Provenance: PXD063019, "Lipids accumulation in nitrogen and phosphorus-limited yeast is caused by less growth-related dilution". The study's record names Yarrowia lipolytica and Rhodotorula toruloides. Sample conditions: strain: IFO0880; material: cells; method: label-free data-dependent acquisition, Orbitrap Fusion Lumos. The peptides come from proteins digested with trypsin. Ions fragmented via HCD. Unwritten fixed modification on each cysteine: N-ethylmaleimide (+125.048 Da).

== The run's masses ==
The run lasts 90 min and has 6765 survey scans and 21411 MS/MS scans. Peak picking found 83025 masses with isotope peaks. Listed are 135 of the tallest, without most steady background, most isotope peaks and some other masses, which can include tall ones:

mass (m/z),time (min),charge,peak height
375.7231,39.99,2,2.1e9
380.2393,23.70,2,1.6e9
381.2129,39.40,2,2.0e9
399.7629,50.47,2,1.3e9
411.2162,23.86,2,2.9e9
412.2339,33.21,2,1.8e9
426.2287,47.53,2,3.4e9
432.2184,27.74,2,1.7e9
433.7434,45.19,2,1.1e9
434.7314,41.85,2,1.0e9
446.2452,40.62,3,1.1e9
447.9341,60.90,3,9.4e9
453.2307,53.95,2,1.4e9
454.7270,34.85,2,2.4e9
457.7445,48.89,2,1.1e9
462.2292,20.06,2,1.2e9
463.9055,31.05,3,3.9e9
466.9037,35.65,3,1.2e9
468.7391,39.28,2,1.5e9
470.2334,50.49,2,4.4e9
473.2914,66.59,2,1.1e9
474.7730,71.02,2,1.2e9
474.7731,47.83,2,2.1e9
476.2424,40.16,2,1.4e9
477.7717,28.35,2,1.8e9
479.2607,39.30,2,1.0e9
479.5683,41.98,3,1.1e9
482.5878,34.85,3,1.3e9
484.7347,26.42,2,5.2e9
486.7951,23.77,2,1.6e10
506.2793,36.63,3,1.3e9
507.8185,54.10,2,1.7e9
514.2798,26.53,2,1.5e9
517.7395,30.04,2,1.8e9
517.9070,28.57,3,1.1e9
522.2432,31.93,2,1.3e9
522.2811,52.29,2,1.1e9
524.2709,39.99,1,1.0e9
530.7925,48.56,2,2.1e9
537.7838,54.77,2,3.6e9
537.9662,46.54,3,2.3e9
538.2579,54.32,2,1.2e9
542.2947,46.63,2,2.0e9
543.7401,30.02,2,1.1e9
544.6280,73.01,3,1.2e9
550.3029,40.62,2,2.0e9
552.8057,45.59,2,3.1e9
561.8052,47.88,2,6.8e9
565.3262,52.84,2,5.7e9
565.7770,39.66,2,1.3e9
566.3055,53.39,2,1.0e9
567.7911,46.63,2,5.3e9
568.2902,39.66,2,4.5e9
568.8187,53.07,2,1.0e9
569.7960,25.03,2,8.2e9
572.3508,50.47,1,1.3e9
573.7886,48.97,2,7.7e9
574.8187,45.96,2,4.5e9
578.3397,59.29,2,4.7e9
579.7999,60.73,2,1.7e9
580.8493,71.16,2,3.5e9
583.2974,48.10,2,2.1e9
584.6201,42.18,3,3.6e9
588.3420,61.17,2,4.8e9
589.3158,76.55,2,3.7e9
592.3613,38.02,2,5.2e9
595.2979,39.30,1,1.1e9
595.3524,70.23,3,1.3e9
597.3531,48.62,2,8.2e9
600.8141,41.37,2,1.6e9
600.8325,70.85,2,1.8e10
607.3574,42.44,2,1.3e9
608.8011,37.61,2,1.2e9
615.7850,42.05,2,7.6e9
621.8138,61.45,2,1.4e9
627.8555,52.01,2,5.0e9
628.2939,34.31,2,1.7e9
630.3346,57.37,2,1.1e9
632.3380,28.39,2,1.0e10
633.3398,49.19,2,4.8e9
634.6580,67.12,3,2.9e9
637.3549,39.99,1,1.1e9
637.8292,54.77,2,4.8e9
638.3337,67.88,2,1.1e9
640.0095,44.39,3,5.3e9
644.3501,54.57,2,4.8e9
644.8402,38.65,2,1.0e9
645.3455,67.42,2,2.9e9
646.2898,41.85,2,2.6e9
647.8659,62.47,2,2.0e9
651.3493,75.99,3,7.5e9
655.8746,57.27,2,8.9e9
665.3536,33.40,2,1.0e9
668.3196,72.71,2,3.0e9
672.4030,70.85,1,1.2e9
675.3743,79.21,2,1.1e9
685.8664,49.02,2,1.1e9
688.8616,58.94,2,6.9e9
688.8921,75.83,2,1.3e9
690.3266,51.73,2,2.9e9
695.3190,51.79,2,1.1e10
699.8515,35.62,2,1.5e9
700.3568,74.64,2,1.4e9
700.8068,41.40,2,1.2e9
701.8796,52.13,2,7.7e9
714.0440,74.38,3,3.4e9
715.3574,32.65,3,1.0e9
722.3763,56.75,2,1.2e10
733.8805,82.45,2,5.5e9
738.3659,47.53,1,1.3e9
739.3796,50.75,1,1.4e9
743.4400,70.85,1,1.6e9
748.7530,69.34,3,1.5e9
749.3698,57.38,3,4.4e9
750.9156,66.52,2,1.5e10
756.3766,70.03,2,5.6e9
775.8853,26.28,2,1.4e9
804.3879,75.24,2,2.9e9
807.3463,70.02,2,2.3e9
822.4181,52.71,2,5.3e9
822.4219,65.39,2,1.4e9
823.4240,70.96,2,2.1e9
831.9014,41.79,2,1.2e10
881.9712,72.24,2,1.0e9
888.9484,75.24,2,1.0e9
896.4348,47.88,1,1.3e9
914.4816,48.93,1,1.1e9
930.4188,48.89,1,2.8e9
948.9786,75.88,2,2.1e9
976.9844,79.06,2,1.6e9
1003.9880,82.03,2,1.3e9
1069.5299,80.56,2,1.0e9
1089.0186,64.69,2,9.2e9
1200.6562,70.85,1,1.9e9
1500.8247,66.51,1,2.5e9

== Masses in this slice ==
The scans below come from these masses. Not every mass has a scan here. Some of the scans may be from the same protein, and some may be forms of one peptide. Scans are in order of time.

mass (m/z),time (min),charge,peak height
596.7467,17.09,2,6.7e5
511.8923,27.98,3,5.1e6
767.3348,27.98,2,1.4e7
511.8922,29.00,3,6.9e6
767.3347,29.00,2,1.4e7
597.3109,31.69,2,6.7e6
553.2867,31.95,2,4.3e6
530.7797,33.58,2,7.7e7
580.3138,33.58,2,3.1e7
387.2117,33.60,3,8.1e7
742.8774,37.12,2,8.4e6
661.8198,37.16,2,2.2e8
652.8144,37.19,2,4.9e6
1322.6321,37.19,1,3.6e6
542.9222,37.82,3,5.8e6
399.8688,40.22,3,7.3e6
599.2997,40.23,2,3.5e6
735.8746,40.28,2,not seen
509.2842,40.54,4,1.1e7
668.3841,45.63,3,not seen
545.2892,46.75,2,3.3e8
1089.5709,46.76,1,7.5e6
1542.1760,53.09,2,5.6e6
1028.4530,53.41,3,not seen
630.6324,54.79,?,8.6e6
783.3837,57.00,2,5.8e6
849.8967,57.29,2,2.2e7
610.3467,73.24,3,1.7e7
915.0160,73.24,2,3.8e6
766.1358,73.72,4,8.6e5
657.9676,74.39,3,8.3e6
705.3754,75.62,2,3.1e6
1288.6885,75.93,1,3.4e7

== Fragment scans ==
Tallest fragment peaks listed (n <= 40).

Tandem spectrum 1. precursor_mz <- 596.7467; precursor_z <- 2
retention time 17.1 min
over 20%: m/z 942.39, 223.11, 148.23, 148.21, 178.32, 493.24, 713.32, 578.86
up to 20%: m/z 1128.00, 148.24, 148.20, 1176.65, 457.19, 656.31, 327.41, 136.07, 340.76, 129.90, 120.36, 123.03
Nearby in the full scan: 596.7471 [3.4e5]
Proposed sequence: SYGGDGYGSSSR (90%)
Source protein: GRASP55/65 PDZ-like domain-domain containing protein (AAT19DRAFT_11161, A0A2S9ZXD8)
Annotated peaks:
493.24	y5
656.31	y6
713.32	y7
942.39	y10
223.11	a2
136.07	immonium Y

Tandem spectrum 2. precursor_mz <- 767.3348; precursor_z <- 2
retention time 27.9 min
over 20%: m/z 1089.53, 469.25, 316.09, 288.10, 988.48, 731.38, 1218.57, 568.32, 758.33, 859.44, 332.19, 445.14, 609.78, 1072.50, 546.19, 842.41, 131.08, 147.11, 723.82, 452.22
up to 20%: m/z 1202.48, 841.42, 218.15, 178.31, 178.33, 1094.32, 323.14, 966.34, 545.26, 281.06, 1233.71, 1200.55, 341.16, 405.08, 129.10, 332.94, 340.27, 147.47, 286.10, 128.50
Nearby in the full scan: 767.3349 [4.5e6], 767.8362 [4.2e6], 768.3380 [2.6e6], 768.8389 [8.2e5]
Proposed sequence: SCETEQYVHNAK (99%)
Source protein: Terpene cyclase/mutase family member (FGENESH: predicted gene_1.780, A0A0K3C5H0)
Annotated peaks:
147.11	y1
218.15	y2
332.19	y3
469.25	y4
568.32	y5
731.38	y6
859.44	y7
988.48	y8
1089.53	y9
545.26	y9++
1218.57	y10
609.78	y10++
723.82	y11++
316.09	b2
445.14	b3
546.19	b4
966.34	b7
1202.48	b9
129.10	y1-H2O
452.22	y4-NH3
842.41	y7-NH3
1072.50	y9-NH3
1200.55	y10-H2O
288.10	a2
758.33	p-H2O++
323.14	int HNA

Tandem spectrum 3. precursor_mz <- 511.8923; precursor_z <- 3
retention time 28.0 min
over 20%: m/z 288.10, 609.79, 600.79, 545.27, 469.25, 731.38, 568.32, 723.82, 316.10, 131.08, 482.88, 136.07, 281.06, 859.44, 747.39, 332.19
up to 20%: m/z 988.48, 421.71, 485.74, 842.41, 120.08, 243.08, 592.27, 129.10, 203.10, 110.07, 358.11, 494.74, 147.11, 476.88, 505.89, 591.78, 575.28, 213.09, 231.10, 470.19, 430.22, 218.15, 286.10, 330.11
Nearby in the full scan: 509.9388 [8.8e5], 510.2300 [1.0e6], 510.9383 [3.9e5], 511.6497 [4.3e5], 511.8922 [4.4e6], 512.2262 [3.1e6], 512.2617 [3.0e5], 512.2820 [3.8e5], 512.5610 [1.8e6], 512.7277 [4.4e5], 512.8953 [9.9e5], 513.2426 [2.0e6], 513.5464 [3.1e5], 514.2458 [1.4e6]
The same neutral mass as scan 2, in a different charge state and at about the same time. Shared peaks include scan 2's y4, y5, y6, y7, y8, y9++, y10++ and y11++.
Proposed sequence: SCETEQYVHNAK (99%)
Source protein: Terpene cyclase/mutase family member (FGENESH: predicted gene_1.780, A0A0K3C5H0)
Annotated peaks:
147.11	y1
218.15	y2
332.19	y3
469.25	y4
568.32	y5
731.38	y6
859.44	y7
430.22	y7++
988.48	y8
494.74	y8++
545.27	y9++
609.79	y10++
723.82	y11++
482.88	y11+++
316.10	b2
129.10	y1-H2O
842.41	y7-NH3
421.71	y7-NH3++
485.74	y8-H2O++
600.79	y10-H2O++
288.10	a2
505.89	p-H2O+++
203.10	int ET-CO
213.09	int ET-H2O
231.10	int ET
330.11	int CE-CO
358.11	int CE
110.07	immonium H
136.07	immonium Y

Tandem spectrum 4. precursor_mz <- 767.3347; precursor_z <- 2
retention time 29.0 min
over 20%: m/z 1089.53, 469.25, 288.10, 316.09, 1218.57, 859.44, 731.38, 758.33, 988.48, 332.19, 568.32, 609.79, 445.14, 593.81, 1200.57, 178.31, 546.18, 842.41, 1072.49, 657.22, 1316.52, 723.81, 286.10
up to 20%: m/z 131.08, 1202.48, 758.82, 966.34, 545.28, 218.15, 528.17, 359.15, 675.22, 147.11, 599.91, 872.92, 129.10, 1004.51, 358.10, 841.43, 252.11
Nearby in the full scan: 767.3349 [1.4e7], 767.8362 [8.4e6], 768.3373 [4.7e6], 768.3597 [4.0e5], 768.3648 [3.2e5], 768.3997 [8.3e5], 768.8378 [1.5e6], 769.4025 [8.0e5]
Same precursor as scan 2. The peaks in common include that scan's y6, y7, y8, y9, y9++, y10, y10++ and y11++.
Proposed sequence: SCETEQYVHNAK (99%)
Source protein: Terpene cyclase/mutase family member (FGENESH: predicted gene_1.780, A0A0K3C5H0)
Annotated peaks:
147.11	y1
218.15	y2
332.19	y3
469.25	y4
568.32	y5
731.38	y6
859.44	y7
988.48	y8
1089.53	y9
545.28	y9++
1218.57	y10
609.79	y10++
723.81	y11++
316.09	b2
445.14	b3
546.18	b4
675.22	b5
966.34	b7
1202.48	b9
1316.52	b10
129.10	y1-H2O
842.41	y7-NH3
1072.49	y9-NH3
1200.57	y10-H2O
528.17	b4-H2O
657.22	b5-H2O
288.10	a2
758.33	p-H2O++
758.82	p-NH3++
252.11	int HN
358.10	int CE
359.15	int TEQ

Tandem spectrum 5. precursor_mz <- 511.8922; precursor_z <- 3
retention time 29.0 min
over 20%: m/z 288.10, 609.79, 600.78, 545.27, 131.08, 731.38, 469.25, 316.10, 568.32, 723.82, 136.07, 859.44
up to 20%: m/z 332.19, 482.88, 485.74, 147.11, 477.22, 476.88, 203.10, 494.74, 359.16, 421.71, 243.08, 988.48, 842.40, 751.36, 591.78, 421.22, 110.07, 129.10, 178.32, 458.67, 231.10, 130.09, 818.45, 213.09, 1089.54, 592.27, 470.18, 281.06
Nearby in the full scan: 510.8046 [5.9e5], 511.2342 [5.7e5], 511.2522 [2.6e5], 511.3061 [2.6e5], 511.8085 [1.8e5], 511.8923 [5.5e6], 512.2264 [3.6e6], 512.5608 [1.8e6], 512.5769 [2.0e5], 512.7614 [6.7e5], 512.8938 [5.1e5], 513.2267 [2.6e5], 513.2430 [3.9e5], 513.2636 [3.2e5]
The same neutral mass as scan 4, at another charge and at about the same time. Recurring here: scan 4's y4, y5, y6, y7, y8, y9++, y10++ and y11++.
Proposed sequence: SCETEQYVHNAK (99%)
Source protein: Terpene cyclase/mutase family member (FGENESH: predicted gene_1.780, A0A0K3C5H0)
Annotated peaks:
147.11	y1
332.19	y3
469.25	y4
568.32	y5
731.38	y6
859.44	y7
988.48	y8
494.74	y8++
545.27	y9++
609.79	y10++
723.82	y11++
482.88	y11+++
316.10	b2
129.10	y1-H2O
130.09	y1-NH3
842.40	y7-NH3
421.71	y7-NH3++
485.74	y8-H2O++
600.78	y10-H2O++
288.10	a2
203.10	int ET-CO
213.09	int ET-H2O
231.10	int ET
359.16	int TEQ
110.07	immonium H
136.07	immonium Y

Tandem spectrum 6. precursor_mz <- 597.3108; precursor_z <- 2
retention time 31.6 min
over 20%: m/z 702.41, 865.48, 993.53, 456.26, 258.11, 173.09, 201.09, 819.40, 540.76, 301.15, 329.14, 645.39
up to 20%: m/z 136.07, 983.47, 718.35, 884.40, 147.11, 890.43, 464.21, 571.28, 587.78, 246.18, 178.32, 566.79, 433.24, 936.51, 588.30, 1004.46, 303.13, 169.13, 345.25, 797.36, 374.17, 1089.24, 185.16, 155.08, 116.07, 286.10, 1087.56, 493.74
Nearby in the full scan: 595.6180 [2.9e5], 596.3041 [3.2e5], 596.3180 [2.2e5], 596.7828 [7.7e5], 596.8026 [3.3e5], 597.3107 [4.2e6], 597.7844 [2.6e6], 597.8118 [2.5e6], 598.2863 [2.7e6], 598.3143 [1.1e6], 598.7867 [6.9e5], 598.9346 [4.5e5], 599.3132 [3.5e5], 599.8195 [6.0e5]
Proposed sequence: AEGAYGGSGVVVK (99%)
Source protein: Uncharacterized protein (FGENESH: predicted gene_11.320, A0A0K3CLZ3)
Annotated peaks:
147.11	y1
246.18	y2
345.25	y3
645.39	y7
702.41	y8
865.48	y9
433.24	y9++
936.51	y10
993.53	y11
201.09	b2
258.11	b3
329.14	b4
173.09	a2
301.15	a4
136.07	immonium Y

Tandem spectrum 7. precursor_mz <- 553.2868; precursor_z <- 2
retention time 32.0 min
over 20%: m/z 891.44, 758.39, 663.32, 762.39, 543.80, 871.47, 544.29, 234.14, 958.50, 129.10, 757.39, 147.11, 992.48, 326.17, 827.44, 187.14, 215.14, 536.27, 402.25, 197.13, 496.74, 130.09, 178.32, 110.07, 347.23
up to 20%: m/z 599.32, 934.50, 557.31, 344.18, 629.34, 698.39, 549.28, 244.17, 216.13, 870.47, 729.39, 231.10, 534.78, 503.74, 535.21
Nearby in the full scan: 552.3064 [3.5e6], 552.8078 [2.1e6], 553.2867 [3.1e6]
Proposed sequence: LTEVNM(ox)GLGR (99%)
Source protein: Chaps family protein (FGENESH: predicted gene_3.645, A0A0K3CBT8)
Annotated peaks:
402.25	y4
549.28	y5
663.32	y6
762.39	y7
891.44	y8
992.48	y9
496.74	y9++
215.14	b2
344.18	b3
599.32	y6-CH4SO
698.39	y7-CH4SO
827.44	y8-CH4SO
197.13	b2-H2O
326.17	b3-H2O
187.14	a2
544.29	p-H2O++
231.10	int TE

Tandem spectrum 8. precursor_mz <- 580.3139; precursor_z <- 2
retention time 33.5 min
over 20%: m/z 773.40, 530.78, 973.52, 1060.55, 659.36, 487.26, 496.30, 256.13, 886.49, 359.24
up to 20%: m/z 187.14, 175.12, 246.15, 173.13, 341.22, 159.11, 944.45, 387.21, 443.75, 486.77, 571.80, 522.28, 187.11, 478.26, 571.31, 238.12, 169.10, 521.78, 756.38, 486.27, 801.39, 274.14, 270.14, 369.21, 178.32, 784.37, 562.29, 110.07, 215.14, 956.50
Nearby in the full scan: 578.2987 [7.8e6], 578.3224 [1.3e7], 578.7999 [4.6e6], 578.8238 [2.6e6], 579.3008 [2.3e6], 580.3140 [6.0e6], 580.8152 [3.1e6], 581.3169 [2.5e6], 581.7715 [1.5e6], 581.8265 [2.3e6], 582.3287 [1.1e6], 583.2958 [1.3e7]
Proposed sequence: VSSINYHLAR (99%)
Source protein: Ribosomal protein subunit Mrp10 (FGENESH: predicted gene_3.403, A0A0K3CFW3)
Annotated peaks:
175.12	y1
246.15	y2
359.24	y3
496.30	y4
659.36	y5
773.40	y6
387.21	y6++
886.49	y7
443.75	y7++
973.52	y8
487.26	y8++
1060.55	y9
530.78	y9++
187.11	b2
274.14	b3
801.39	b7
756.38	y6-NH3
956.50	y8-NH3
478.26	y8-H2O++
521.78	y9-H2O++
169.10	b2-H2O
256.13	b3-H2O
369.21	b4-H2O
159.11	a2
571.31	p-H2O++
571.80	p-NH3++
110.07	immonium H

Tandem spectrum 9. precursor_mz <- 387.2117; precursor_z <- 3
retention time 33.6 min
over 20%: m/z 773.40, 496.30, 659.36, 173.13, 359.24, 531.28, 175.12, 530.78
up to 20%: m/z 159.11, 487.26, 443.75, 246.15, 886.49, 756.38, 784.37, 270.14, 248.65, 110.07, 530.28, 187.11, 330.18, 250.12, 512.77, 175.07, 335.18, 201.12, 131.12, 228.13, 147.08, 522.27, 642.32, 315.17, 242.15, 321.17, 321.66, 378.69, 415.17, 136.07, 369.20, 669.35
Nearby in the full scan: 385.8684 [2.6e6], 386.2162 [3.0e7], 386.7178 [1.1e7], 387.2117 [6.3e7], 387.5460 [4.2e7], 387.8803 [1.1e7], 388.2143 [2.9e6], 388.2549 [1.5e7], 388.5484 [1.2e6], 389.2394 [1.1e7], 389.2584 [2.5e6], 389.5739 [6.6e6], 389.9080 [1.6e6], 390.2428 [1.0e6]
Same neutral mass as scan 8, at another charge and at about the same time. The peaks in common include that scan's y3, y4, y5, y6, y7, y7++, y8++ and y9++.
Proposed sequence: VSSINYHLAR (99%)
Source protein: Ribosomal protein subunit Mrp10 (FGENESH: predicted gene_3.403, A0A0K3CFW3)
Annotated peaks:
175.12	y1
246.15	y2
359.24	y3
496.30	y4
248.65	y4++
659.36	y5
330.18	y5++
773.40	y6
886.49	y7
443.75	y7++
487.26	y8++
530.78	y9++
187.11	b2
756.38	y6-NH3
378.69	y6-NH3++
522.27	y9-NH3++
159.11	a2
147.08	int SS-CO
173.13	int SI-CO
175.07	int SS
201.12	int SI
228.13	int IN
315.17	int SIN
415.17	int NYH
110.07	immonium H
136.07	immonium Y
531.28	y9++ iso1

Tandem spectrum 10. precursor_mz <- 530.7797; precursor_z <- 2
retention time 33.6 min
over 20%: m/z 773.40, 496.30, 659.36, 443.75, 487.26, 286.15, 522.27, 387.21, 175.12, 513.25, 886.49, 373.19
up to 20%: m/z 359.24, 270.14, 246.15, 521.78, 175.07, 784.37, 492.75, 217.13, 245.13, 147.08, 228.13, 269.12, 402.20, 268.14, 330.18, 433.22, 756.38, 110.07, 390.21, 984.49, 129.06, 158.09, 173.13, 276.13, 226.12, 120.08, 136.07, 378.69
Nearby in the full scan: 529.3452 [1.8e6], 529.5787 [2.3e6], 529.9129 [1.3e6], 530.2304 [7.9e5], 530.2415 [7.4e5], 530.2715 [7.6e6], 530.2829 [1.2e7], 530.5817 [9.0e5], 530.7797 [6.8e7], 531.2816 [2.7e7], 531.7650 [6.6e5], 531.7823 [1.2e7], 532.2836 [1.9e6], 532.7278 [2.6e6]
Against scan 8, the neutral mass is about 99.07 Da lighter. The two peak together, so the shorter may have broken off the longer in the ion source. The peaks in common include scan 8's y3, y4, y5, y6, y6++, y7, y7++ and y8++. Shifted by that mass: that scan's b3 to 175.07 (b2 here).
Proposed sequence: SSINYHLAR (99%)
Source protein: Ribosomal protein subunit Mrp10 (FGENESH: predicted gene_3.403, A0A0K3CFW3)
Annotated peaks:
175.12	y1
246.15	y2
359.24	y3
496.30	y4
659.36	y5
330.18	y5++
773.40	y6
387.21	y6++
886.49	y7
443.75	y7++
487.26	y8++
175.07	b2
402.20	b4
158.09	y1-NH3
756.38	y6-NH3
378.69	y6-NH3++
270.14	b3-H2O
147.08	a2
521.78	p-H2O++
522.27	p-NH3++
228.13	int IN
110.07	immonium H
136.07	immonium Y

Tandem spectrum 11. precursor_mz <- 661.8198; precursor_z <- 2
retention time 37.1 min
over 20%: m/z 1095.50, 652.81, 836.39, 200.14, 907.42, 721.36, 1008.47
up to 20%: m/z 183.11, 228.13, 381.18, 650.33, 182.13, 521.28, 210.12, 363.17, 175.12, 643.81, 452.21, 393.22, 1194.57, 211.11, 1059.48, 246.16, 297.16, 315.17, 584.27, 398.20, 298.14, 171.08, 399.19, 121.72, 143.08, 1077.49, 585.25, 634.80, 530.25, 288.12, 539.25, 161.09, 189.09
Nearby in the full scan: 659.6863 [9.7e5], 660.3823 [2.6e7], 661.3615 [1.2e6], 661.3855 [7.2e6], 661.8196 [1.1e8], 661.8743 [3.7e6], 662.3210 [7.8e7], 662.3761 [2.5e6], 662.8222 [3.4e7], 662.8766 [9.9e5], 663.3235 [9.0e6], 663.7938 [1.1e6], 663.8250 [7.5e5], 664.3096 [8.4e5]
Proposed sequence: QVSTADAEQFAR (99%)
Source protein: GTP-binding protein RAB5 (FGENESH: predicted gene_13.270, A0A0K3CLP3)
Annotated peaks:
175.12	y1
246.16	y2
393.22	y3
521.28	y4
650.33	y5
721.36	y6
836.39	y7
907.42	y8
1008.47	y9
1095.50	y10
1194.57	y11
228.13	b2
315.17	b3
1077.49	b10
539.25	y10-H2O++
210.12	b2-H2O
211.11	b2-NH3
297.16	b3-H2O
298.14	b3-NH3
398.20	b4-H2O
399.19	b4-NH3
584.27	b6-H2O
585.25	b6-NH3
1059.48	b10-H2O
200.14	a2
652.81	p-H2O++
161.09	int ST-CO
171.08	int ST-H2O
189.09	int ST
288.12	int TAD

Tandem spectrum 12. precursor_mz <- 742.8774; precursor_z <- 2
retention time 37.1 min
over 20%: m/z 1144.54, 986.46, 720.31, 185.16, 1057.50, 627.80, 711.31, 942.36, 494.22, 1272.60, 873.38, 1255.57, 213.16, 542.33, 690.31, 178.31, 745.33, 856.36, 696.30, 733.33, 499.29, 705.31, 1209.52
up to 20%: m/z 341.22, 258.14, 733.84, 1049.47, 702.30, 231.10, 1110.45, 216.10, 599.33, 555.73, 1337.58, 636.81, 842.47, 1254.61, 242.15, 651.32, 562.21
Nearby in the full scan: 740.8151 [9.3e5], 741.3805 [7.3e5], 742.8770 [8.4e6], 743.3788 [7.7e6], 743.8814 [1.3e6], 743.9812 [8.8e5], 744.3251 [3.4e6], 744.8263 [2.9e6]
Proposed sequence: VLQSAIQNHPQSY (99%)
Source protein: Chaps family protein (FGENESH: predicted gene_3.645, A0A0K3CBT8)
Annotated peaks:
494.22	y4
745.33	y6
873.38	y7
986.46	y8
1057.50	y9
1144.54	y10
1272.60	y11
636.81	y11++
213.16	b2
341.22	b3
499.29	b5
856.36	y7-NH3
1255.57	y11-NH3
627.80	y11-H2O++
185.16	a2
216.10	int QS
242.15	int LQ

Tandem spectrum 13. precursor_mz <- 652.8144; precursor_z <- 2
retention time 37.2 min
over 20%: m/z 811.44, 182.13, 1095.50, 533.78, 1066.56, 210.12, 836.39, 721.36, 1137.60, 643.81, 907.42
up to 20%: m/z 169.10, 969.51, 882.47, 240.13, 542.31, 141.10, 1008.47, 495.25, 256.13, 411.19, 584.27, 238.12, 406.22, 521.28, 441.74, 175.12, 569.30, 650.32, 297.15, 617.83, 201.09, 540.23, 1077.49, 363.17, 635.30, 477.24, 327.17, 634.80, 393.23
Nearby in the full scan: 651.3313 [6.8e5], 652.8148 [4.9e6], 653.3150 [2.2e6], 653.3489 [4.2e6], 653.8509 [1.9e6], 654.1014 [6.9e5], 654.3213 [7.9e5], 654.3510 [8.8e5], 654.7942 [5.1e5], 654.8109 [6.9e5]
Proposed sequence: no peptide assigned

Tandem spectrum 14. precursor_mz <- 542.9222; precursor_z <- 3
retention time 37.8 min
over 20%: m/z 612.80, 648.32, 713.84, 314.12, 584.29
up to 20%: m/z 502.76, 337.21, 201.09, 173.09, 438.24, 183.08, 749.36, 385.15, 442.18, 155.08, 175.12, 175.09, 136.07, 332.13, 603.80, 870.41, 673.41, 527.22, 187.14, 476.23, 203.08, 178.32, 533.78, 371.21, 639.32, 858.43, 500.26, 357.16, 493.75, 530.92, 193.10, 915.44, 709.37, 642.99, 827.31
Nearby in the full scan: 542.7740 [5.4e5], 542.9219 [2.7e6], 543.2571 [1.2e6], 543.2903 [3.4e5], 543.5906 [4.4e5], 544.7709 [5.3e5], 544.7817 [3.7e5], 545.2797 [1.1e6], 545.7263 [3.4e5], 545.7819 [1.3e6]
Proposed sequence: EAMAGYESDAASLRR (99%)
Source protein: Uncharacterized protein (AAT19DRAFT_14568, A0A2T0A877)
Annotated peaks:
175.12	y1
673.41	y6
337.21	y6++
438.24	y8++
502.76	y9++
584.29	y10++
612.80	y11++
648.32	y12++
713.84	y13++
476.23	y13+++
749.36	y14++
201.09	b2
332.13	b3
493.75	y9-H2O++
603.80	y11-H2O++
639.32	y12-H2O++
183.08	b2-H2O
314.12	b3-H2O
385.15	b4-H2O
442.18	b5-H2O
173.09	a2
175.09	int AM-CO
203.08	int AM
136.07	immonium Y

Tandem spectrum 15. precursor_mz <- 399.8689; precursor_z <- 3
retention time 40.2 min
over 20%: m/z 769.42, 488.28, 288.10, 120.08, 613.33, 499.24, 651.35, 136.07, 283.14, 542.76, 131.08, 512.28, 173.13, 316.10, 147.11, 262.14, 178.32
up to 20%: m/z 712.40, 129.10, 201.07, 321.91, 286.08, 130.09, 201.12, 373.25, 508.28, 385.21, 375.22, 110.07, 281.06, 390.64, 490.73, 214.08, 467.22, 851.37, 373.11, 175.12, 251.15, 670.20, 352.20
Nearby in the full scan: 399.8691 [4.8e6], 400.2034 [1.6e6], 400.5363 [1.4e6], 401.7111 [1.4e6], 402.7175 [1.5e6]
Proposed sequence: LSCGVTHLDK (99%)
Source protein: Thioredoxin family protein (FGENESH: predicted gene_5.563, A0A0K3CF02)
Annotated peaks:
147.11	y1
262.14	y2
375.22	y3
512.28	y4
613.33	y5
712.40	y6
769.42	y7
385.21	y7++
499.24	y8++
542.76	y9++
201.12	b2
129.10	y1-H2O
130.09	y1-NH3
173.13	a2
251.15	int HL
286.08	int CG
288.10	int SC-CO
316.10	int SC
373.11	int SCG
467.22	int THLD
110.07	immonium H

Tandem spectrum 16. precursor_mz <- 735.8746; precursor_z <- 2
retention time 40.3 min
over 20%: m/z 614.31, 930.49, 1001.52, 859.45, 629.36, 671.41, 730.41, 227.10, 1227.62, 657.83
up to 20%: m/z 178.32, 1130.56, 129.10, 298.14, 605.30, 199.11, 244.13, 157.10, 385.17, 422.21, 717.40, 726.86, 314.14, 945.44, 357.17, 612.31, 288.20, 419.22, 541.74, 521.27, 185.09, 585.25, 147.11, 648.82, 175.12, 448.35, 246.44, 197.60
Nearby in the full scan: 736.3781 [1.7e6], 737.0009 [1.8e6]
Proposed sequence: GVSPEAAETPLNSAK (99%)
Source protein: Terpene cyclase/mutase family member (FGENESH: predicted gene_1.780, A0A0K3C5H0)
Annotated peaks:
147.11	y1
419.22	y4
629.36	y6
730.41	y7
859.45	y8
930.49	y9
1001.52	y10
1130.56	y11
1227.62	y12
614.31	y12++
657.83	y13++
157.10	b2
244.13	b3
605.30	y12-H2O++
648.82	y13-H2O++
129.10	a2
726.86	p-H2O++
185.09	int SP
199.11	int TP
227.10	int PE
298.14	int PEA
314.14	int SPE
385.17	int SPEA

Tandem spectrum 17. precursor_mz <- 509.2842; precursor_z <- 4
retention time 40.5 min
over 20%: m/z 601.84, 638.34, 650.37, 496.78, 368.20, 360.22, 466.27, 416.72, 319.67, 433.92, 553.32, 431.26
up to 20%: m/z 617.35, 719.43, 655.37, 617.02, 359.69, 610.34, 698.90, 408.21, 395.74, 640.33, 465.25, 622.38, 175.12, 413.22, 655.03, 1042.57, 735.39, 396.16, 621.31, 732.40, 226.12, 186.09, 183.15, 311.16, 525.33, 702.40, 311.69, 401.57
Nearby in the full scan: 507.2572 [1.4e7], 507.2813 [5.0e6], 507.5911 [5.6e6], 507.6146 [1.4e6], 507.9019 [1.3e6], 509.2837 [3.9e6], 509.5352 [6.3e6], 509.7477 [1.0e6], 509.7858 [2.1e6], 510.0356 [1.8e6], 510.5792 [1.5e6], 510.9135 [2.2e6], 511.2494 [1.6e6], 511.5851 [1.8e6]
Proposed sequence: ANARPQPPPIMAAPPPPRR (99%)
Source protein: GRASP55/65 PDZ-like domain-domain containing protein (AAT19DRAFT_11161, A0A2S9ZXD8)
Annotated peaks:
175.12	y1
525.33	y4
622.38	y5
311.69	y5++
719.43	y6
360.22	y6++
395.74	y7++
431.26	y8++
496.78	y9++
553.32	y10++
601.84	y11++
401.57	y11+++
650.37	y12++
433.92	y12+++
698.90	y13++
466.27	y13+++
617.02	y17+++
655.03	y18+++
186.09	b2
413.22	b4
638.34	b6
319.67	b6++
735.39	b7
368.20	b7++
416.72	b8++
465.25	b9++
1042.57	b10
702.40	y6-NH3
621.31	b6-NH3
311.16	b6-NH3++
359.69	b7-NH3++
408.21	b8-NH3++
610.34	a6
226.12	int PQ
617.35	y17+++ iso1
655.37	y18+++ iso1

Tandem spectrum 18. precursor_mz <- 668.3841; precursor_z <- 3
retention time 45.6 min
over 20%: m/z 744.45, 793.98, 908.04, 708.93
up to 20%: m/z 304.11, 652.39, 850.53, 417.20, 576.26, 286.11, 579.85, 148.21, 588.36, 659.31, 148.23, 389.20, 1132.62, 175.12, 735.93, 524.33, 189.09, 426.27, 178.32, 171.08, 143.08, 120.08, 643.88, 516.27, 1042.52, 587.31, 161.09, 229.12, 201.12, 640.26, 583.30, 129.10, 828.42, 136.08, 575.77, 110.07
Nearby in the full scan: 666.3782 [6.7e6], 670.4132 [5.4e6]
Proposed sequence: STDLVALQQPVPTKPPRR (99%)
Source protein: Uncharacterized protein (FGENESH: predicted gene_11.320, A0A0K3CLZ3)
Annotated peaks:
175.12	y1
426.27	y7++
524.33	y9++
588.36	y10++
652.39	y11++
708.93	y12++
744.45	y13++
793.98	y14++
850.53	y15++
908.04	y16++
189.09	b2
304.11	b3
417.20	b4
516.27	b5
587.31	b6
579.85	y10-NH3++
735.93	y13-NH3++
171.08	b2-H2O
286.11	b3-H2O
161.09	a2
389.20	a4
201.12	int DL-CO
229.12	int DL

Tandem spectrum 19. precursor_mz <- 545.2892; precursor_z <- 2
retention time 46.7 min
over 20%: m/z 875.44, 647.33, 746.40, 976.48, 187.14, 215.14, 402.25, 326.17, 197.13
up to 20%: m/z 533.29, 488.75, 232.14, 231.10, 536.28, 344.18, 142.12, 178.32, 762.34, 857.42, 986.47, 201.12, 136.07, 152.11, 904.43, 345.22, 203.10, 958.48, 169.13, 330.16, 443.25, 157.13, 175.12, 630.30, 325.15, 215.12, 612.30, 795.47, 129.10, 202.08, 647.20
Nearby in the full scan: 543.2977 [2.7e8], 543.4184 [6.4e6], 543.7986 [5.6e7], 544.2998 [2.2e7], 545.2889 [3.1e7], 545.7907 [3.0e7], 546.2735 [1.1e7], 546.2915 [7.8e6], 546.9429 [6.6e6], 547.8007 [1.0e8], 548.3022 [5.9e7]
Compared with scan 7, the neutral mass is about 16.00 Da lighter. Recurring here: that scan's b2, b3 and y4. Shifted by that mass: scan 7's y5 to 533.29, y6 to 647.33, y7 to 746.40, y8 to 875.44, y9 to 976.48.
Proposed sequence: LTEVNMGLGR (99%)
Source protein: Chaps family protein (FGENESH: predicted gene_3.645, A0A0K3CBT8)
Annotated peaks:
175.12	y1
232.14	y2
345.22	y3
402.25	y4
533.29	y5
647.33	y6
746.40	y7
875.44	y8
976.48	y9
488.75	y9++
215.14	b2
344.18	b3
443.25	b4
215.12	y2-NH3
630.30	y6-NH3
857.42	y8-H2O
958.48	y9-H2O
197.13	b2-H2O
326.17	b3-H2O
187.14	a2
536.28	p-H2O++
203.10	int TE-CO
231.10	int TE
330.16	int TEV

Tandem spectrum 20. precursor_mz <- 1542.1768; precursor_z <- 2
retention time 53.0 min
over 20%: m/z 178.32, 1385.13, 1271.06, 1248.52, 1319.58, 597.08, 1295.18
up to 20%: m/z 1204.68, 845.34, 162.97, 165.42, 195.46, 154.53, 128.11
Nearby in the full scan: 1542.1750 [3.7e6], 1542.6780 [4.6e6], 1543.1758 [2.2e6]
Proposed sequence: AQDPMPESPLNPNGSSAAAGAGAGTGGDDEDVK (60%)
Source protein: Chaps family protein (FGENESH: predicted gene_3.645, A0A0K3CBT8), if the peptide is right
Annotated peaks:
1248.52	y14
1319.58	y15
1271.06	y28++
1385.13	y30++

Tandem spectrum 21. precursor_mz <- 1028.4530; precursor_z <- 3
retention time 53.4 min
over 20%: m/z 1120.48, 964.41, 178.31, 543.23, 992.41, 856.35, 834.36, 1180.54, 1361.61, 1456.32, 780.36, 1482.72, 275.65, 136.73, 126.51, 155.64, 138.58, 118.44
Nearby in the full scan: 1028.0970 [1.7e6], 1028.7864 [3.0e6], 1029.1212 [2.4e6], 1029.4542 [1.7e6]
Proposed sequence: AQDPMPESPLNPNGSSAAAGAGAGTGGDDEDVK (60%)
Source protein: Chaps family protein (FGENESH: predicted gene_3.645, A0A0K3CBT8), if the peptide is right
Annotated peaks:
834.36	y8
992.41	y10
1120.48	y12
543.23	b5
856.35	b8
1180.54	b11

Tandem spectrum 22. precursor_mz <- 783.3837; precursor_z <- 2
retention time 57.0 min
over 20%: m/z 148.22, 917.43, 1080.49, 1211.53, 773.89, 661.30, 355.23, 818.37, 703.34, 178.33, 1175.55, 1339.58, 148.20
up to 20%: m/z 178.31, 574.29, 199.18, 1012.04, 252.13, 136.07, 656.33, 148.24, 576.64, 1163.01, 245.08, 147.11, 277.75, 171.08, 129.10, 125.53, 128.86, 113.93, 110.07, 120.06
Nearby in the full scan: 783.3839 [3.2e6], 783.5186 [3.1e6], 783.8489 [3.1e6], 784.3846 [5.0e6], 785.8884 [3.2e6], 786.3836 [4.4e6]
Proposed sequence: LLQMYVDEGDVQR (99%)
Source protein: Chaps family protein (FGENESH: predicted gene_3.645, A0A0K3CBT8)
Annotated peaks:
574.29	y5
703.34	y6
818.37	y7
917.43	y8
1080.49	y9
1211.53	y10
1339.58	y11
355.23	b3
661.30	y11-H2O++
199.18	a2
136.07	immonium Y

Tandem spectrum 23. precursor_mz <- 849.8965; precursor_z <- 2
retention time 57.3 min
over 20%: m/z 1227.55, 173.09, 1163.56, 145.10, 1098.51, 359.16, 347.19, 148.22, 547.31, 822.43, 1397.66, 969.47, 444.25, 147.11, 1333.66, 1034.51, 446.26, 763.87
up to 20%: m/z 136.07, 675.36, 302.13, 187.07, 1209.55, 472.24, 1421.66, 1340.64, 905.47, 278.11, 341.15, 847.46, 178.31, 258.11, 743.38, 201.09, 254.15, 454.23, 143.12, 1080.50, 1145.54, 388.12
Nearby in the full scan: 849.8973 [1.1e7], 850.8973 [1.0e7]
Proposed sequence: TAEGIEEM(ox)FQTVAEK (99%)
Source protein: GTP-binding protein RAB5 (FGENESH: predicted gene_13.270, A0A0K3CLP3)
Annotated peaks:
147.11	y1
347.19	y3
446.26	y4
547.31	y5
675.36	y6
822.43	y7
969.47	y8
1098.51	y9
1227.55	y10
1340.64	y11
1397.66	y12
173.09	b2
302.13	b3
359.16	b4
472.24	b5
905.47	y8-CH4SO
1034.51	y9-CH4SO
1080.50	y9-H2O
1163.56	y10-CH4SO
1209.55	y10-H2O
1333.66	y12-CH4SO
341.15	b4-H2O
454.23	b5-H2O
145.10	a2
444.25	a5
187.07	int EG
201.09	int AE
258.11	int AEG

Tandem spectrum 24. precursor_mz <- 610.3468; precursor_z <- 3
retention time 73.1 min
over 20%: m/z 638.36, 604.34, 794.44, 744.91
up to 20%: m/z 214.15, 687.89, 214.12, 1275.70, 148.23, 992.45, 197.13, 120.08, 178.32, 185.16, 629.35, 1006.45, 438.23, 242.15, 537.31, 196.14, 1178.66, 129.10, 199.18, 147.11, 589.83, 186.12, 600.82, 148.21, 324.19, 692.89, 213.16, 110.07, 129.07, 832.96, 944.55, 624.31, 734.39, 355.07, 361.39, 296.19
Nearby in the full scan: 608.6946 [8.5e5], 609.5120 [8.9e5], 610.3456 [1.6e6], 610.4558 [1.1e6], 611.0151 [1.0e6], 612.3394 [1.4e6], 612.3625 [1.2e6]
Proposed sequence: QIVNVPSFVVRLDSQK (90%)
Source protein: 40S ribosomal protein S9 (AAT19DRAFT_10737, A0A2S9ZZM3)
Annotated peaks:
147.11	y1
944.55	y8
1178.66	y10
589.83	y10++
1275.70	y11
638.36	y11++
687.89	y12++
744.91	y13++
794.44	y14++
242.15	b2
129.10	y1-H2O
629.35	y11-H2O++
324.19	b3-NH3
438.23	b4-NH3
832.96	b15-H2O++
214.15	a2
604.34	p-H2O+++
185.16	int IV-CO
186.12	int VN-CO
197.13	int VP
213.16	int IV
214.12	int VN
120.08	immonium F

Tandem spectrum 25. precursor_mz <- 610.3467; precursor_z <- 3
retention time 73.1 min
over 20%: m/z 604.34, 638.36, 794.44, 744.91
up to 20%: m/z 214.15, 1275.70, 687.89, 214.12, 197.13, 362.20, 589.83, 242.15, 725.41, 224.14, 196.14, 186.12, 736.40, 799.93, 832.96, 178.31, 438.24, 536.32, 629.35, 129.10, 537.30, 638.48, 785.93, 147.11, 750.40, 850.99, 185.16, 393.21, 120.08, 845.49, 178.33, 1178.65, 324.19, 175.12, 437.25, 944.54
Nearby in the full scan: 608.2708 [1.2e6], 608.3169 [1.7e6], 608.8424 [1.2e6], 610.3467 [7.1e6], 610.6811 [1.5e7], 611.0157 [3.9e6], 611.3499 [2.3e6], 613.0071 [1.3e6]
The same precursor as scan 24 and at about the same time. Shared peaks include that scan's y1, y10, y10++, y11, y11++, y12++, y13++ and y14++.
Proposed sequence: QIVNVPSFVVRLDSQK (99%)
Source protein: 40S ribosomal protein S9 (AAT19DRAFT_10737, A0A2S9ZZM3)
Annotated peaks:
147.11	y1
362.20	y3
845.49	y7
1178.65	y10
589.83	y10++
1275.70	y11
638.36	y11++
687.89	y12++
744.91	y13++
794.44	y14++
850.99	y15++
242.15	b2
129.10	y1-H2O
629.35	y11-H2O++
736.40	y13-NH3++
785.93	y14-NH3++
224.14	b2-H2O
324.19	b3-NH3
437.25	b4-H2O
438.24	b4-NH3
536.32	b5-H2O
537.30	b5-NH3
725.41	b13-H2O++
832.96	b15-H2O++
214.15	a2
604.34	p-H2O+++
186.12	int VN-CO
197.13	int VP
214.12	int VN
120.08	immonium F

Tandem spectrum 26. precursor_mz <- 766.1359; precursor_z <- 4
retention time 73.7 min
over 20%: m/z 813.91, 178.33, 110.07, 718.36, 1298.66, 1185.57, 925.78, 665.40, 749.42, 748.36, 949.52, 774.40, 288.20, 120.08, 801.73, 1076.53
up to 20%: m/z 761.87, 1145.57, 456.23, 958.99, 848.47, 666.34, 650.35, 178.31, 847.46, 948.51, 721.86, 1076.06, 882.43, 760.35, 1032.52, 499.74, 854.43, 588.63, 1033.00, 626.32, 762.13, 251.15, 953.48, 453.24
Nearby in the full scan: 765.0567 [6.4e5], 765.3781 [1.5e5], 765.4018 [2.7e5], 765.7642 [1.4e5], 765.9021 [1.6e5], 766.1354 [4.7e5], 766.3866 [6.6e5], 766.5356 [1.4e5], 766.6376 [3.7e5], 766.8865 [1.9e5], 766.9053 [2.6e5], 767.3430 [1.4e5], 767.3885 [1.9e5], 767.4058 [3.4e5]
Proposed sequence: RELVEAGSLDDLHPSSPLFSHDLEELR (90%)
Source protein: Uncharacterized protein (AAT19DRAFT_14568, A0A2T0A877)
Annotated peaks:
288.20	y2
774.40	y6
456.23	y7++
499.74	y8++
1145.57	y9
721.86	y12++
813.91	y14++
882.43	y15++
588.63	y15+++
626.32	y16+++
1185.57	b11
1298.66	b12
718.36	b13++
958.99	b18++
1032.52	b19++
1076.06	b20++
801.73	b22+++
761.87	p-NH3++++
251.15	int LH
110.07	immonium H
120.08	immonium F

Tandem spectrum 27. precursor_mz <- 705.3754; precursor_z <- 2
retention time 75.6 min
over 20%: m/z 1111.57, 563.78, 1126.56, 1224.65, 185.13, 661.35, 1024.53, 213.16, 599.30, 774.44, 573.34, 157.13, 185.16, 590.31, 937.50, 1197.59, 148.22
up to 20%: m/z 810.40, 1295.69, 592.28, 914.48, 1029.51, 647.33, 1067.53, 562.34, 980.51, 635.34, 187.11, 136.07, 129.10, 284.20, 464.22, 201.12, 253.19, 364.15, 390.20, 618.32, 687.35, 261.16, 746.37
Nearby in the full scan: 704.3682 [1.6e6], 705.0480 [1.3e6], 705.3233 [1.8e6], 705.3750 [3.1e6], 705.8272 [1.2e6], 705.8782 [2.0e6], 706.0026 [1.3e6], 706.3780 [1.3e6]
Proposed sequence: VLAPDCLPSLTR (90%)
Source protein: Thioredoxin family protein (FGENESH: predicted gene_5.563, A0A0K3CF02)
Annotated peaks:
573.34	y5
914.48	y7
1029.51	y8
1126.56	y9
563.78	y9++
1197.59	y10
599.30	y10++
213.16	b2
284.20	b3
647.33	y11-NH3++
185.16	a2

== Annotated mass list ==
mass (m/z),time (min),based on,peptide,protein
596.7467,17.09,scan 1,SYGGDGYGSSSR,GRASP55/65 PDZ-like domain-domain containing protein (A0A2S9ZXD8)
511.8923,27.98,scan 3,SCETEQYVHNAK,Terpene cyclase/mutase family member (A0A0K3C5H0)
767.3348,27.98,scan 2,SCETEQYVHNAK,Terpene cyclase/mutase family member (A0A0K3C5H0)
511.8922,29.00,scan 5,SCETEQYVHNAK,Terpene cyclase/mutase family member (A0A0K3C5H0)
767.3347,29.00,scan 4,SCETEQYVHNAK,Terpene cyclase/mutase family member (A0A0K3C5H0)
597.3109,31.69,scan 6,AEGAYGGSGVVVK,Uncharacterized protein (A0A0K3CLZ3)
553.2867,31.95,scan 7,LTEVNM(ox)GLGR,Chaps family protein (A0A0K3CBT8)
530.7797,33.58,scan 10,SSINYHLAR,Ribosomal protein subunit Mrp10 (A0A0K3CFW3)
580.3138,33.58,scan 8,VSSINYHLAR,Ribosomal protein subunit Mrp10 (A0A0K3CFW3)
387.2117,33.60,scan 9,VSSINYHLAR,Ribosomal protein subunit Mrp10 (A0A0K3CFW3)
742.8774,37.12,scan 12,VLQSAIQNHPQSY,Chaps family protein (A0A0K3CBT8)
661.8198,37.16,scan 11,QVSTADAEQFAR,GTP-binding protein RAB5 (A0A0K3CLP3)
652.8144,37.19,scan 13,unassigned,-
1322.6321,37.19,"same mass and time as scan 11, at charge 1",QVSTADAEQFAR,GTP-binding protein RAB5 (A0A0K3CLP3)
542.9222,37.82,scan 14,EAMAGYESDAASLRR,Uncharacterized protein (A0A2T0A877)
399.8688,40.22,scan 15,LSCGVTHLDK,Thioredoxin family protein (A0A0K3CF02)
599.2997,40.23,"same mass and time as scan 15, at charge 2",LSCGVTHLDK,Thioredoxin family protein (A0A0K3CF02)
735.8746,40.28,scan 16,GVSPEAAETPLNSAK,Terpene cyclase/mutase family member (A0A0K3C5H0)
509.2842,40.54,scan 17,ANARPQPPPIMAAPPPPRR,GRASP55/65 PDZ-like domain-domain containing protein (A0A2S9ZXD8)
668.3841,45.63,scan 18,STDLVALQQPVPTKPPRR,Uncharacterized protein (A0A0K3CLZ3)
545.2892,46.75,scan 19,LTEVNMGLGR,Chaps family protein (A0A0K3CBT8)
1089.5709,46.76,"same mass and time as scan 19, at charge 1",LTEVNMGLGR,Chaps family protein (A0A0K3CBT8)
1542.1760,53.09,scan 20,AQDPMPESPLNPNGSSAAAGAGAGTGGDDEDVK (uncertain),"Chaps family protein (A0A0K3CBT8), if the peptide is right"
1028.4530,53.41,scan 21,AQDPMPESPLNPNGSSAAAGAGAGTGGDDEDVK (uncertain),"Chaps family protein (A0A0K3CBT8), if the peptide is right"
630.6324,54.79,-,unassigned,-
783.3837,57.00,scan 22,LLQMYVDEGDVQR,Chaps family protein (A0A0K3CBT8)
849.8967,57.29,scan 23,TAEGIEEM(ox)FQTVAEK,GTP-binding protein RAB5 (A0A0K3CLP3)
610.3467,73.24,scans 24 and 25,QIVNVPSFVVRLDSQK,40S ribosomal protein S9 (A0A2S9ZZM3)
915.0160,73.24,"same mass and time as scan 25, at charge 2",QIVNVPSFVVRLDSQK,40S ribosomal protein S9 (A0A2S9ZZM3)
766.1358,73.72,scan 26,RELVEAGSLDDLHPSSPLFSHDLEELR,Uncharacterized protein (A0A2T0A877)
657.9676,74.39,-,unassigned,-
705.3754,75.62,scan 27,VLAPDCLPSLTR,Thioredoxin family protein (A0A0K3CF02)
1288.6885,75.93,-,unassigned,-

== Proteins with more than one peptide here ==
- Scans 1 and 17: 2 peptides of GRASP55/65 PDZ-like domain-domain containing protein (AAT19DRAFT_11161, A0A2S9ZXD8). These scans cover residues 304-322 and 343-354 of its 418 residues.
- Scans 2, 3, 4, 5 and 16: 2 peptides of Terpene cyclase/mutase family member (FGENESH: predicted gene_1.780, A0A0K3C5H0). These scans cover residues 81-95 and 652-663 of its 745 residues.
- Scans 6 and 18: 2 peptides of Uncharacterized protein (FGENESH: predicted gene_11.320, A0A0K3CLZ3). These scans cover residues 62-79 and 326-338 of its 995 residues.
- Scans 7, 12, 19 and 22: 3 peptides of Chaps family protein (FGENESH: predicted gene_3.645, A0A0K3CBT8). These scans cover residues 266-278, 318-327 and 676-688 of its 764 residues. Scans 20 and 21 may belong here too.
- Scans 8, 9 and 10: 2 peptides of Ribosomal protein subunit Mrp10 (FGENESH: predicted gene_3.403, A0A0K3CFW3). These scans cover residues 123-132 of its 137 residues.
- Scans 11 and 23: 2 peptides of GTP-binding protein RAB5 (FGENESH: predicted gene_13.270, A0A0K3CLP3). These scans cover residues 134-145 and 158-172 of its 211 residues.
- Scans 14 and 26: 2 peptides of Uncharacterized protein (AAT19DRAFT_14568, A0A2T0A877). These scans cover residues 72-98 and 218-232 of its 690 residues.
- Scans 15 and 27: 2 peptides of Thioredoxin family protein (FGENESH: predicted gene_5.563, A0A0K3CF02). These scans cover residues 80-89 and 503-514 of its 670 residues.